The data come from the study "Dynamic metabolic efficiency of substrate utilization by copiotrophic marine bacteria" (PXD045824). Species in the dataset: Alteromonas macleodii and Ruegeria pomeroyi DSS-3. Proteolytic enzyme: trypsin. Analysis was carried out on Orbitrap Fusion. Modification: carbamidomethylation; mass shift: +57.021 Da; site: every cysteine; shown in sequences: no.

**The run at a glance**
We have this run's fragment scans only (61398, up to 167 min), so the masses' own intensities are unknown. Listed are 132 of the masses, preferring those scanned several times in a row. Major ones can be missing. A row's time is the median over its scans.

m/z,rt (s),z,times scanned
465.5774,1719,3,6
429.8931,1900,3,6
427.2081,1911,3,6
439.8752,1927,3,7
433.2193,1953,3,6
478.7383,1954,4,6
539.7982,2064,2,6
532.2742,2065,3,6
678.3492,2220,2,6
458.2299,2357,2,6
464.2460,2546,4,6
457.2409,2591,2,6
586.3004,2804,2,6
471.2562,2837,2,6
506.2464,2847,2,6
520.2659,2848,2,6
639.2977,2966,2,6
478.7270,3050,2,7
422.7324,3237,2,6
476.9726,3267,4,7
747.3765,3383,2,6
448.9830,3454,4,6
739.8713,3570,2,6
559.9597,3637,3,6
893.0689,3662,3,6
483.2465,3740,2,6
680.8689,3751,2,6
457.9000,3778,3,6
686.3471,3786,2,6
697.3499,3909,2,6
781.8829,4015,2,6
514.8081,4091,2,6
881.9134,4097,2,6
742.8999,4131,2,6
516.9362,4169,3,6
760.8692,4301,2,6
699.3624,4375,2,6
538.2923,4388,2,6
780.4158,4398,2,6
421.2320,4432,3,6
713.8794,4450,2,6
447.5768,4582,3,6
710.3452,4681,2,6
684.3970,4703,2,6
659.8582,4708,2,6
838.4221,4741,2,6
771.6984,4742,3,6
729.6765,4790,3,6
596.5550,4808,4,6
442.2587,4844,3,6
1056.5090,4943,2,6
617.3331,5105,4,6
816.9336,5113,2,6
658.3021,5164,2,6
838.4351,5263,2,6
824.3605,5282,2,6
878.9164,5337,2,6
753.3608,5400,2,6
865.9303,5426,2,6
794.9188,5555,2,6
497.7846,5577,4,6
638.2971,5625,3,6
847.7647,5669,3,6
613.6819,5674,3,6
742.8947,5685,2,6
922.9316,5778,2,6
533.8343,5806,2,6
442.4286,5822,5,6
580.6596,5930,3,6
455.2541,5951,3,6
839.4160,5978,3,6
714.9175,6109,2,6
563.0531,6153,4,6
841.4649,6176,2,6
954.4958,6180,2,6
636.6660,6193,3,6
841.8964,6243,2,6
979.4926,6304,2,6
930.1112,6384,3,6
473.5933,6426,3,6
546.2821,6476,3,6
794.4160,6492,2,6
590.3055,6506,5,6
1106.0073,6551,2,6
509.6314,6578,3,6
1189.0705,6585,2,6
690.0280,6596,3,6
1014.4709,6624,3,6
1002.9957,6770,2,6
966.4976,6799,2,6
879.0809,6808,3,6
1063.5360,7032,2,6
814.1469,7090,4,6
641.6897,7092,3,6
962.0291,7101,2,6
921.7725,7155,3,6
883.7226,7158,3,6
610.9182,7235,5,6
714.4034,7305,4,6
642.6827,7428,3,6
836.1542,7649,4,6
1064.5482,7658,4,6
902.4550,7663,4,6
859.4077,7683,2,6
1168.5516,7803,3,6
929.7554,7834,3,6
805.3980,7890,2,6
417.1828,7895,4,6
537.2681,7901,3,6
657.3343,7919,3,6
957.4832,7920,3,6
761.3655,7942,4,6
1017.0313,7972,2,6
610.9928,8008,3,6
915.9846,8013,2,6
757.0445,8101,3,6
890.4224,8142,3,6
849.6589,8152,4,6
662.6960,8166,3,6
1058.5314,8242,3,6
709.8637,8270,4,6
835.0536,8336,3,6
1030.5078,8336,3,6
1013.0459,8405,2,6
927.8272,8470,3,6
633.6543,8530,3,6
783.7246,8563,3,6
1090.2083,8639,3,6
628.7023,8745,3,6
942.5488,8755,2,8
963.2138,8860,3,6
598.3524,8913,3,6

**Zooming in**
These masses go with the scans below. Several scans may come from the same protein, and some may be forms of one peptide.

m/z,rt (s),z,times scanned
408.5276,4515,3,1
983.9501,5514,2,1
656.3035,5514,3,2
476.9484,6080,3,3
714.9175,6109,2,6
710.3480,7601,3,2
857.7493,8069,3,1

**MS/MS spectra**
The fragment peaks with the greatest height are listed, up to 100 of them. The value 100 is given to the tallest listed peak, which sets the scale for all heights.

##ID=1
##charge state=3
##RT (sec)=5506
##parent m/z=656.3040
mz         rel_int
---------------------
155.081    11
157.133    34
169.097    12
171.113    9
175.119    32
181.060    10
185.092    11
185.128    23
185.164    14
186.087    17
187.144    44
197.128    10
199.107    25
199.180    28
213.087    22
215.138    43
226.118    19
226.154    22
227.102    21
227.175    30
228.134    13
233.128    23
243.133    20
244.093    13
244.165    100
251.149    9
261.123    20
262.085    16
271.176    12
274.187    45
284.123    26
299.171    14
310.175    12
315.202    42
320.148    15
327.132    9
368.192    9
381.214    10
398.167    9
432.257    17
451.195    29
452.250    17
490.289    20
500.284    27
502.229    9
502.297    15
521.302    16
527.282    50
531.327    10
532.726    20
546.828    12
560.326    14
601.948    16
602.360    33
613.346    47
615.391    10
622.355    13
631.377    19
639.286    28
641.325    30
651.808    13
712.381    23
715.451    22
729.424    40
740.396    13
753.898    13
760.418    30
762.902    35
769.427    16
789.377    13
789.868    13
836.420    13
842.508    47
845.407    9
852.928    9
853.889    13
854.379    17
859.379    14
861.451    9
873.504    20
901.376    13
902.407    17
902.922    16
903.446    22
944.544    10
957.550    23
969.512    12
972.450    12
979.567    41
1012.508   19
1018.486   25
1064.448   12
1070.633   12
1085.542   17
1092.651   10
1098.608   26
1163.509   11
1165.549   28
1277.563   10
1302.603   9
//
First choice: YPEGFAHFDYVNPDAPK
Est. probability: 99%
Alternative assignments: -
Protein: Oligopeptide/dipeptide uptake family ABC transporter, periplasmic substrate-binding protein (yejA, Q5LMM6)
Peak labels:
  244.165 y2
  315.202 y3
  527.282 y5
  641.325 y6
  740.396 y7
  903.446 y8
  1018.486 y9
  1165.549 y10
  1302.603 y11
  651.808 y11^2+
  789.377 y14^2+
  853.889 y15^2+
  902.407 y16^2+
  601.948 y16^3+
  261.123 b2
  1064.448 b9
  532.726 b9^2+
  226.154 y2-H2O
  233.128 a2
  284.123 int. PEG
  327.132 int. NPD
  398.167 int. NPDA
  502.229 int. PEGFA
  639.286 int. PEGFAH
Likely also present: TLGPALEAAVTAAK, charge 2, m/z 656.88; its peaks: b2 215.138, y7 631.377, y8 760.418, y9 873.504, y10 944.544, y12 1098.608

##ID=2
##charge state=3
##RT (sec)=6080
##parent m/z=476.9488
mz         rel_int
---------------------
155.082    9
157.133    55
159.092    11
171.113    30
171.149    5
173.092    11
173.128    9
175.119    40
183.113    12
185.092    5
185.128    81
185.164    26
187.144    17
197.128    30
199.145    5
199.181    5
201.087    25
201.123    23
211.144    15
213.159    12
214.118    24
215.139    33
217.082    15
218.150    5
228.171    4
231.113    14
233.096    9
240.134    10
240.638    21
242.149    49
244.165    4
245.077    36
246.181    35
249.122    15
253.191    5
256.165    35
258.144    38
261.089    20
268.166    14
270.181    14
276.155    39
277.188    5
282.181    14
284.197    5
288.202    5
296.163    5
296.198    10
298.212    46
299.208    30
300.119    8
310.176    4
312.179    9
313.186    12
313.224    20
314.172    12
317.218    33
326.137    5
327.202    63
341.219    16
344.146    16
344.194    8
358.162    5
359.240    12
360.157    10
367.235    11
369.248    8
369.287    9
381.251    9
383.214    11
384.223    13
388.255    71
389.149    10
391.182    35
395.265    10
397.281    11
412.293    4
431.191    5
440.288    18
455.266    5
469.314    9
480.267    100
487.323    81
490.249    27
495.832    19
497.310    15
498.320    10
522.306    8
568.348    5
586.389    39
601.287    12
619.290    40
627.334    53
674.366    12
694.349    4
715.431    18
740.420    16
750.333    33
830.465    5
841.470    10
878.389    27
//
First choice: LALVTTDEVVAAVK
Est. probability: 99%
Alternative assignments: -
Protein: Pyruvate dehydrogenase E1 component subunit beta (pdhB, Q5LR88)
Peak labels:
  246.181 y2
  317.218 y3
  388.255 y4
  487.323 y5
  244.165 y5^2+
  586.389 y6
  715.431 y7
  830.465 y8
  185.128 b2
  298.212 b3
  397.281 b4
  228.171 y2-H2O
  299.208 y3-H2O
  157.133 a2
  369.287 a4
  242.149 int. VAA
  270.181 int. VVA
  284.197 int. ALV
  341.219 int. VVAA
  344.146 int. DEV
Likely also present: IAAAILGAMEVDEK, charge 3, m/z 477.59; its peaks: b3 256.165, y2 276.155, b4 327.202, y3 391.182, b5 440.288, y4 490.249, y5 619.290, y6 750.333, y8 878.389

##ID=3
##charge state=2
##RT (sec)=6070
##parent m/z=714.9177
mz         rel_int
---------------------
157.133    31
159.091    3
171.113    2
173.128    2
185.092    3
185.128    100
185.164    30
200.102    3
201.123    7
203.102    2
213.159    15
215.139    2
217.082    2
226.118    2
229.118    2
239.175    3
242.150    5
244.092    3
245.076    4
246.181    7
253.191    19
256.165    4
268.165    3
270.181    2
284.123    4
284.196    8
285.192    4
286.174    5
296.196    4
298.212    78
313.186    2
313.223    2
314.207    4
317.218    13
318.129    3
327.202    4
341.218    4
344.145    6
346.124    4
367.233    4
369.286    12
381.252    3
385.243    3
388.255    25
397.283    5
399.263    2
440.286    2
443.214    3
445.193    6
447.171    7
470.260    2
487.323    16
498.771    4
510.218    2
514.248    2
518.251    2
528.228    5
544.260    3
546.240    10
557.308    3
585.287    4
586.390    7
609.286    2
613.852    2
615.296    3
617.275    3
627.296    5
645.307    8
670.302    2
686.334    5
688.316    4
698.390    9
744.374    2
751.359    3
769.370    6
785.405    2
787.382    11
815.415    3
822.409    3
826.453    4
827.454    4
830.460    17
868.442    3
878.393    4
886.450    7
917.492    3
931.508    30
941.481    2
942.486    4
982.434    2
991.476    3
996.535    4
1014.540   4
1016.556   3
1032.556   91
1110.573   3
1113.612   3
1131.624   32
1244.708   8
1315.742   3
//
The same neutral mass as scan 2, in a different charge state and at about the same time. The peaks in common include scan 2's b3, b4, y2, y3, y4, y5, y6 and y8.
First choice: LALVTTDEVVAAVK
Est. probability: 99%
Alternative assignments: -
Protein: Pyruvate dehydrogenase E1 component subunit beta (pdhB, Q5LR88)
Peak labels:
  246.181 y2
  317.218 y3
  388.255 y4
  487.323 y5
  586.390 y6
  830.460 y8
  931.508 y9
  1032.556 y10
  1131.624 y11
  1244.708 y12
  1315.742 y13
  185.128 b2
  298.212 b3
  397.283 b4
  1014.540 y10-H2O
  1113.612 y11-H2O
  557.308 y11-H2O^2+
  613.852 y12-H2O^2+
  157.133 a2
  369.286 a4
  171.113 int. VA
  173.128 int. VT-CO
  185.092 int. TT-H2O
  185.164 int. LV-CO
  201.123 int. VT
  203.102 int. TT
  213.159 int. LV
  217.082 int. TD
  229.118 int. EV
  242.150 int. VAA
  245.076 int. DE
  270.181 int. VVA
  284.196 int. ALV
  296.196 int. LVT-H2O
  314.207 int. LVT
  318.129 int. TTD
  341.218 int. VVAA
  344.145 int. DEV
  346.124 int. TDE
  385.243 int. ALVT
  443.214 int. DEVV
  445.193 int. TDEV
  447.171 int. TTDE
Likely also present: AAGIVVGSVDELVAK, charge 2, m/z 714.41; its peaks: b3 200.102, b4 313.186, y9 917.492, y10 1016.556

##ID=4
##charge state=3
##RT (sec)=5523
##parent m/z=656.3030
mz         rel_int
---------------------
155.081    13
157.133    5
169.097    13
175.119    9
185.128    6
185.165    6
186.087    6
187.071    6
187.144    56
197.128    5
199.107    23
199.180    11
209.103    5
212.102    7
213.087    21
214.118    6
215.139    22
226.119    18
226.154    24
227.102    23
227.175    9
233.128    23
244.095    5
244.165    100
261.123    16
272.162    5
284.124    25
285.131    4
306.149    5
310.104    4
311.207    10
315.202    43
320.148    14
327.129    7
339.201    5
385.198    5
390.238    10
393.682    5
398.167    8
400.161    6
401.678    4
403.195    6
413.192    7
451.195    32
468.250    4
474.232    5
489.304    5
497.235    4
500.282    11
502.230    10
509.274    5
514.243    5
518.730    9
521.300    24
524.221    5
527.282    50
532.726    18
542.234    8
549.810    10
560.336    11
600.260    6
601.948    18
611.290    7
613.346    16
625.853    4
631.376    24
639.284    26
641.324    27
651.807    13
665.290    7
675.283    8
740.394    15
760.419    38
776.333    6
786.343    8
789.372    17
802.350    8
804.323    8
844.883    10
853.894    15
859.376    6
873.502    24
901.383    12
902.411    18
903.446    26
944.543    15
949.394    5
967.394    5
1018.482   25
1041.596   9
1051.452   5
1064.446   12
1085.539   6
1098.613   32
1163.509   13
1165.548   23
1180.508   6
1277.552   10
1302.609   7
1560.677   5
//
Same precursor as scan 1 and at about the same time. Recurring here: scan 1's y9, y10, y11, y11^2+, y14^2+, y15^2+, y16^2+ and y16^3+.
First choice: YPEGFAHFDYVNPDAPK
Est. probability: 99%
Alternative assignments: -
Protein: Oligopeptide/dipeptide uptake family ABC transporter, periplasmic substrate-binding protein (yejA, Q5LMM6)
Peak labels:
  244.165 y2
  315.202 y3
  527.282 y5
  641.324 y6
  740.394 y7
  1018.482 y9
  1165.548 y10
  1302.609 y11
  651.807 y11^2+
  789.372 y14^2+
  853.894 y15^2+
  902.411 y16^2+
  601.948 y16^3+
  261.123 b2
  665.290 b6
  802.350 b7
  401.678 b7^2+
  1064.446 b9
  532.726 b9^2+
  226.154 y2-H2O
  509.274 y5-H2O
  844.883 y15-H2O^2+
  233.128 a2
  284.124 int. PEG
  327.129 int. NPD
  398.167 int. NPDA
  400.161 int. HFD
  413.192 int. GFAH
  474.232 int. YVNP
  502.230 int. PEGFA
  639.284 int. PEGFAH
Likely also present: TLGPALEAAVTAAK, charge 2, m/z 656.88; its peaks: b2 215.139, b3 272.162, y5 489.304, y6 560.336, y7 631.376, y8 760.419, y9 873.502, y10 944.543, y11 1041.596, y12 1098.613

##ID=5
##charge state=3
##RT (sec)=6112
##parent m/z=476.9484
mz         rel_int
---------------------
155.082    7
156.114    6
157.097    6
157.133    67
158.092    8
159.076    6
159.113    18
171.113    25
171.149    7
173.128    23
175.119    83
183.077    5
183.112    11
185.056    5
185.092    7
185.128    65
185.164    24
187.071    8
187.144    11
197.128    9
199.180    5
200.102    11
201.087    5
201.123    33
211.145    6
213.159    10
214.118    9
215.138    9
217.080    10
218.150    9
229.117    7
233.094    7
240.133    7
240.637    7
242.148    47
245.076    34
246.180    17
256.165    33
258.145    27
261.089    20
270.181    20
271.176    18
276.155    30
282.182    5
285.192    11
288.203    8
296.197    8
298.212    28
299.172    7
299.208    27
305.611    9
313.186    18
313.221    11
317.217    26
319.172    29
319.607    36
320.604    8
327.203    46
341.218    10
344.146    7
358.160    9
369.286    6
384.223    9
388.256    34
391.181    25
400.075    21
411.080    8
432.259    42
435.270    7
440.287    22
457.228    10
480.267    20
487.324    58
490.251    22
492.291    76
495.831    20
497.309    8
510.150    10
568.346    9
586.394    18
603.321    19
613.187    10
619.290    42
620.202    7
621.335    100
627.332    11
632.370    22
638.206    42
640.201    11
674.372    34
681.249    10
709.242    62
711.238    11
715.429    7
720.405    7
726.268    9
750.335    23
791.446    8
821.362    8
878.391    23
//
Same precursor as scan 2. The peaks in common include that scan's b2, b3, y2, y3, y4, y5, y6 and y7.
First choice: LALVTTDEVVAAVK
Est. probability: 99%
Alternative assignments: -
Protein: Pyruvate dehydrogenase E1 component subunit beta (pdhB, Q5LR88)
Peak labels:
  246.180 y2
  317.217 y3
  159.113 y3^2+
  388.256 y4
  487.324 y5
  586.394 y6
  715.429 y7
  185.128 b2
  298.212 b3
  299.208 y3-H2O
  157.133 a2
Likely also present: IAAAILGAMEVDEK, charge 3, m/z 477.59; its peaks: b3 256.165, y2 276.155, b4 327.203, y3 391.181, b5 440.287, y4 490.251, y5 619.290, y6 750.335, y8 878.391

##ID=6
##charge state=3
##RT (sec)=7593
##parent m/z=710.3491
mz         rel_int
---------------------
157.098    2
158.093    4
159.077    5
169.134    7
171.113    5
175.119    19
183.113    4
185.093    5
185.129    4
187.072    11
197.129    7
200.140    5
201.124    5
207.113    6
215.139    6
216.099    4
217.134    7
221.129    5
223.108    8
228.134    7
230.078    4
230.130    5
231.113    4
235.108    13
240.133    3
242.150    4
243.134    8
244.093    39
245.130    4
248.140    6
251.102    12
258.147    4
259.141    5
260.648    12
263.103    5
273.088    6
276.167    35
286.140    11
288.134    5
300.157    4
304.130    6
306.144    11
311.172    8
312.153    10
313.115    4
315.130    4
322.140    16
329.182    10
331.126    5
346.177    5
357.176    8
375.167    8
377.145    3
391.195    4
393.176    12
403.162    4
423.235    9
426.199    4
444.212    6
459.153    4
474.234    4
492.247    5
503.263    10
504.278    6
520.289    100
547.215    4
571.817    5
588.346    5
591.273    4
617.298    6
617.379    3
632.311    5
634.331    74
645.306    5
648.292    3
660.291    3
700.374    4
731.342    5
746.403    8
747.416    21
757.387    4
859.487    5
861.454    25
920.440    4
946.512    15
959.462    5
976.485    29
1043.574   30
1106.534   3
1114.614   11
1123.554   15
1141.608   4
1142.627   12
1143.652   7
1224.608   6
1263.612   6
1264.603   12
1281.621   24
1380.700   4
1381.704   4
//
First choice: GGELSYAAVGTFDNLNPFTR
Est. probability: 99%
Alternative assignments: -
Protein: Oligopeptide/dipeptide uptake family ABC transporter, periplasmic substrate-binding protein (yejA, Q5LMM6)
Peak labels:
  175.119 y1
  276.167 y2
  423.235 y3
  520.289 y4
  260.648 y4^2+
  634.331 y5
  747.416 y6
  861.454 y7
  976.485 y8
  1123.554 y9
  1224.608 y10
  1281.621 y11
  1380.700 y12
  244.093 b3
  357.176 b4
  444.212 b5
  158.093 y1-NH3
  259.141 y2-NH3
  503.263 y4-NH3
  617.298 y5-NH3
  959.462 y8-NH3
  1106.534 y9-NH3
  1263.612 y11-H2O
  1264.603 y11-NH3
  632.311 y11-H2O^2+
  426.199 b5-H2O
  731.342 b8-H2O
  216.099 a3
  329.182 a4
  157.098 int. VG
  159.077 int. GT
  171.113 int. AV
  183.113 int. LS-H2O
  187.072 int. GE
  200.140 int. NL-CO
  201.124 int. LS
  207.113 int. YA-CO
  215.139 int. EL-CO
  217.134 int. PF-CO
  223.108 int. SY-CO
  228.134 int. NL
  230.078 int. DN
  235.108 int. YA
  240.133 int. VGT-H2O
  242.150 int. AAV
  243.134 int. EL
  245.130 int. PF
  251.102 int. SY
  258.147 int. VGT
  263.103 int. FD
  300.157 int. GEL
  304.130 int. SYA-H2O
  306.144 int. YAA
  322.140 int. SYA
  346.177 int. PFT
  377.145 int. FDN
  393.176 int. SYAA
  1381.704 y12 13C

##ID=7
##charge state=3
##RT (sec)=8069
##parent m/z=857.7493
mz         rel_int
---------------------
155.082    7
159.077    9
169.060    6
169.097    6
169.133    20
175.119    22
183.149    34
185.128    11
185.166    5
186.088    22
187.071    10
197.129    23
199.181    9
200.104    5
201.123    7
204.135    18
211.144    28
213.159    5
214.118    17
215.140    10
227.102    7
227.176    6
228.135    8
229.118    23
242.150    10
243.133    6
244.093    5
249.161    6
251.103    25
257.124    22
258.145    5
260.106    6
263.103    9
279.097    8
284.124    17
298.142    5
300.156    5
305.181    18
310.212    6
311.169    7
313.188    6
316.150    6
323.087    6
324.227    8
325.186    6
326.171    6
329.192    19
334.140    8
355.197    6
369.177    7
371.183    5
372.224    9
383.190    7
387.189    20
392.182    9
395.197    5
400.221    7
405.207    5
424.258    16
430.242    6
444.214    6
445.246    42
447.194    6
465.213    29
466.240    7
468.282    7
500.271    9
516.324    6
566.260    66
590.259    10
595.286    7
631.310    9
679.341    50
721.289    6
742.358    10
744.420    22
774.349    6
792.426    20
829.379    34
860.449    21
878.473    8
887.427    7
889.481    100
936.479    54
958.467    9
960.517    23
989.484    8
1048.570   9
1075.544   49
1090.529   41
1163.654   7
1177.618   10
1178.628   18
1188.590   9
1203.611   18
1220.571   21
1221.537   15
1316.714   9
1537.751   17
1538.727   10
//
First choice: IASEVMQQAFDYLDAPIITCTGK
Est. probability: 99%
Alternative assignments: -
Protein: Pyruvate dehydrogenase E1 component subunit beta (pdhB, Q5LR88)
Peak labels:
  204.135 y2
  305.181 y3
  465.213 y4
  566.260 y5
  679.341 y6
  792.426 y7
  889.481 y8
  445.246 y8^2+
  960.517 y9
  1075.544 y10
  185.128 b2
  500.271 b5
  631.310 b6
  887.427 b8
  958.467 b9
  1220.571 b11
  383.190 b4-H2O
  284.124 int. DAP
  298.142 int. SEV-H2O
  300.156 int. LDA
  316.150 int. SEV
  324.227 int. PII
  334.140 int. AFD
  387.189 int. ASEV
  392.182 int. DYL
  447.194 int. SEVM

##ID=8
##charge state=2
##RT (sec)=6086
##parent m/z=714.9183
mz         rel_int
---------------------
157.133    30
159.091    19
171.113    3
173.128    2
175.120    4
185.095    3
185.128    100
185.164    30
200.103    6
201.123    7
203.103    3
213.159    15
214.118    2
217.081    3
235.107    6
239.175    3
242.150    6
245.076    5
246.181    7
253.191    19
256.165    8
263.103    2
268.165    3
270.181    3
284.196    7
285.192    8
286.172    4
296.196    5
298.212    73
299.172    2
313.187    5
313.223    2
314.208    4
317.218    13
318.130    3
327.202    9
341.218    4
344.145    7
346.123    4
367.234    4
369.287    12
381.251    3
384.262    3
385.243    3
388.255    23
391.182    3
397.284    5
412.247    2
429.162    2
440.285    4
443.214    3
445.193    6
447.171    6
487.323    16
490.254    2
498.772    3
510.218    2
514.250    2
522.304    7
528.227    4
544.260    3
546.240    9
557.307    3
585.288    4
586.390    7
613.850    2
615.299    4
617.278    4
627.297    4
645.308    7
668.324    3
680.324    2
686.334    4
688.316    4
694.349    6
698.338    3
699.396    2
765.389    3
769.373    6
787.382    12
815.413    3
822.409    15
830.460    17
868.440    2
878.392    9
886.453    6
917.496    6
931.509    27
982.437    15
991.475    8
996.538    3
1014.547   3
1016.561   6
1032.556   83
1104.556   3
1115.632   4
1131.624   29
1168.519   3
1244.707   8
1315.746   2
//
The same precursor as scan 3 and at about the same time. Shared peaks include that scan's y5, y6, y8, y9, y10, y11, y12 and y13.
First choice: LALVTTDEVVAAVK
Est. probability: 99%
Alternative assignments: -
Protein: Pyruvate dehydrogenase E1 component subunit beta (pdhB, Q5LR88)
Peak labels:
  246.181 y2
  317.218 y3
  388.255 y4
  487.323 y5
  586.390 y6
  830.460 y8
  931.509 y9
  1032.556 y10
  1131.624 y11
  1244.707 y12
  1315.746 y13
  185.128 b2
  298.212 b3
  397.284 b4
  1014.547 y10-H2O
  557.307 y11-H2O^2+
  613.850 y12-H2O^2+
  157.133 a2
  369.287 a4
  171.113 int. VA
  173.128 int. VT-CO
  185.164 int. LV-CO
  201.123 int. VT
  203.103 int. TT
  213.159 int. LV
  217.081 int. TD
  242.150 int. VAA
  245.076 int. DE
  270.181 int. VVA
  284.196 int. ALV
  296.196 int. LVT-H2O
  314.208 int. LVT
  318.130 int. TTD
  341.218 int. VVAA
  344.145 int. DEV
  346.123 int. TDE
  385.243 int. ALVT
  443.214 int. DEVV
  445.193 int. TDEV
  447.171 int. TTDE
Likely also present: AAGIVVGSVDELVAK, charge 2, m/z 714.41; its peaks: b3 200.103, b4 313.187, y9 917.496, y10 1016.561, y11 1115.632

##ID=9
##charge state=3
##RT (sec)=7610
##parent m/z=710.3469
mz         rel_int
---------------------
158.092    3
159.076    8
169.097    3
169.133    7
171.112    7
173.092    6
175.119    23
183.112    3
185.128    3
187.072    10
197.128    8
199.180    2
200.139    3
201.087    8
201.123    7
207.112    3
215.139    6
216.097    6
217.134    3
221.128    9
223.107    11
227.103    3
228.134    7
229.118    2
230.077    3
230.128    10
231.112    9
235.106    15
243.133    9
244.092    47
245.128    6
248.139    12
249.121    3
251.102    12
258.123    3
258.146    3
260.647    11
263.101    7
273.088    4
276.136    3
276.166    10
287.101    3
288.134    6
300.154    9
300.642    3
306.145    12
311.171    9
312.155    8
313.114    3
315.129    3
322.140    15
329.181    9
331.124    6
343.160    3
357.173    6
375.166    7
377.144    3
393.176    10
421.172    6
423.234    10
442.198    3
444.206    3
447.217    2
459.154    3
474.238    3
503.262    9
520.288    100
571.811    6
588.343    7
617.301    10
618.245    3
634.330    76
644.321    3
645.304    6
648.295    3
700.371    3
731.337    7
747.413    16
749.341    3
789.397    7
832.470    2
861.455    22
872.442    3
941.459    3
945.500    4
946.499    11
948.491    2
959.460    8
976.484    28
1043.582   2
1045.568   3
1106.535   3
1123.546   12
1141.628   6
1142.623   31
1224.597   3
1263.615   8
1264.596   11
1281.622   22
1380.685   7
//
Same precursor as scan 6 and at about the same time. Shared peaks include that scan's y5, y6, y7, y8, y9, y10, y11 and y12.
First choice: GGELSYAAVGTFDNLNPFTR
Est. probability: 99%
Alternative assignments: -
Protein: Oligopeptide/dipeptide uptake family ABC transporter, periplasmic substrate-binding protein (yejA, Q5LMM6)
Peak labels:
  175.119 y1
  276.166 y2
  423.234 y3
  520.288 y4
  260.647 y4^2+
  634.330 y5
  747.413 y6
  861.455 y7
  976.484 y8
  1123.546 y9
  1224.597 y10
  1281.622 y11
  1380.685 y12
  244.092 b3
  357.173 b4
  444.206 b5
  749.341 b8
  158.092 y1-NH3
  503.262 y4-NH3
  617.301 y5-NH3
  959.460 y8-NH3
  1263.615 y11-H2O
  1264.596 y11-NH3
  731.337 b8-H2O
  216.097 a3
  329.181 a4
  159.076 int. GT
  171.112 int. AV
  183.112 int. LS-H2O
  187.072 int. GE
  200.139 int. NL-CO
  201.123 int. LS
  207.112 int. YA-CO
  215.139 int. EL-CO
  217.134 int. PF-CO
  221.128 int. TF-CO
  223.107 int. SY-CO
  228.134 int. NL
  230.077 int. DN
  231.112 int. TF-H2O
  235.106 int. YA
  243.133 int. EL
  245.128 int. PF
  249.121 int. TF
  251.102 int. SY
  258.146 int. VGT
  263.101 int. FD
  300.154 int. GEL
  306.145 int. YAA
  322.140 int. SYA
  343.160 int. DNL
  377.144 int. FDN
  393.176 int. SYAA
  421.172 int. GTFD

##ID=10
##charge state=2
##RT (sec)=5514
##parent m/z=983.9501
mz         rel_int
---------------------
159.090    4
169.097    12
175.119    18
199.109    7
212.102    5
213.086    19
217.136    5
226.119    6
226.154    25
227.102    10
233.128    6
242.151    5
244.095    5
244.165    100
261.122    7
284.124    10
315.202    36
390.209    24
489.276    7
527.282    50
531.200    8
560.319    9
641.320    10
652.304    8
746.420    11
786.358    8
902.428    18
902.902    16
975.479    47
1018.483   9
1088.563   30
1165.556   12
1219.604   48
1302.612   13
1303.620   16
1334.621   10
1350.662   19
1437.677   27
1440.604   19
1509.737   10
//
The same neutral mass as scan 4, in a different charge state and at about the same time. The peaks in common include scan 4's y2, y3, y5, y6, y9, y10, y11 and y16^2+.
First choice: YPEGFAHFDYVNPDAPK
Est. probability: 99%
Alternative assignments: -
Protein: Oligopeptide/dipeptide uptake family ABC transporter, periplasmic substrate-binding protein (yejA, Q5LMM6)
Peak labels:
  244.165 y2
  315.202 y3
  527.282 y5
  641.320 y6
  1018.483 y9
  1165.556 y10
  1302.612 y11
  902.428 y16^2+
  261.122 b2
  1440.604 b12
  226.154 y2-H2O
  233.128 a2
  284.124 int. PEG
  1303.620 y11 13C

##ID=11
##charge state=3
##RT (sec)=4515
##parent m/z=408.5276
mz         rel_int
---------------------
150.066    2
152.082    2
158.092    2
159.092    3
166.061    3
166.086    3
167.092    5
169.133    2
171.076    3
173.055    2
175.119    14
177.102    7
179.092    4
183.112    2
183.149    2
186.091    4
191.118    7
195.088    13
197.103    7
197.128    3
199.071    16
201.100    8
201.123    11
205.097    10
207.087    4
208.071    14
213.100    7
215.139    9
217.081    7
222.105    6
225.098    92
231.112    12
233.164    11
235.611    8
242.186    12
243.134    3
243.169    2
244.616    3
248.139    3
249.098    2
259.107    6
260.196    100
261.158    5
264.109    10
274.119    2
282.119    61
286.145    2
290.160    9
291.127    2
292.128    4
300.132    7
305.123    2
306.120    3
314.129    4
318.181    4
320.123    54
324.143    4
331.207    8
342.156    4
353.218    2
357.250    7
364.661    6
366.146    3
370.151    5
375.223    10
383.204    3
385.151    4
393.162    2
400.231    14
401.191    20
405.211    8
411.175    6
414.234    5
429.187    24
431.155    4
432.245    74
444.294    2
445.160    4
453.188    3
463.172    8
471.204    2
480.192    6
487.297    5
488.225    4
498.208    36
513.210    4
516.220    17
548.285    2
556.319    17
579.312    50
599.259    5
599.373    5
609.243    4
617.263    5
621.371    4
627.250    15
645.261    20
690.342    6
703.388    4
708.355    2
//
First choice: SHGFSEFGDLK
Est. probability: 99%
Alternative assignments: -
Protein: Oligopeptide/dipeptide uptake family ABC transporter, periplasmic substrate-binding protein (yejA, Q5LMM6)
Peak labels:
  260.196 y2
  375.223 y3
  432.245 y4
  579.312 y5
  290.160 y5^2+
  708.355 y6
  225.098 b2
  282.119 b3
  429.187 b4
  516.220 b5
  645.261 b6
  242.186 y2-H2O
  243.169 y2-NH3
  414.234 y4-H2O
  690.342 y6-H2O
  207.087 b2-H2O
  264.109 b3-H2O
  411.175 b4-H2O
  498.208 b5-H2O
  627.250 b6-H2O
  314.129 b6-H2O^2+
  197.103 a2
  401.191 a4
  488.225 a5
  617.263 a6
  167.092 int. HG-CO
  173.055 int. GD
  177.102 int. GF-CO
  195.088 int. HG
  199.071 int. SE-H2O
  205.097 int. GF
  217.081 int. SE
  274.119 int. GFS-H2O
  292.128 int. GFS
  320.123 int. FGD
  342.156 int. HGF

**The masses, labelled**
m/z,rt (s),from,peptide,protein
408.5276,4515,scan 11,SHGFSEFGDLK,yejA
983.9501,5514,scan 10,YPEGFAHFDYVNPDAPK,yejA
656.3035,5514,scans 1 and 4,YPEGFAHFDYVNPDAPK,yejA
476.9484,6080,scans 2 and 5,LALVTTDEVVAAVK,pdhB
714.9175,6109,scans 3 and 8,LALVTTDEVVAAVK,pdhB
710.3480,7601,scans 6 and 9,GGELSYAAVGTFDNLNPFTR,yejA
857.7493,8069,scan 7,IASEVMQQAFDYLDAPIITCTGK,pdhB

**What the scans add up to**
- Scans 1, 4, 6, 9, 10 and 11: 3 peptides of Oligopeptide/dipeptide uptake family ABC transporter, periplasmic substrate-binding protein (yejA, Q5LMM6). These scans cover residues 57-104 of its 646 residues.
- Scans 2, 3, 5, 7 and 8: 2 peptides of Pyruvate dehydrogenase E1 component subunit beta (pdhB, Q5LR88). These scans cover residues 406-428 and 441-454 of its 459 residues.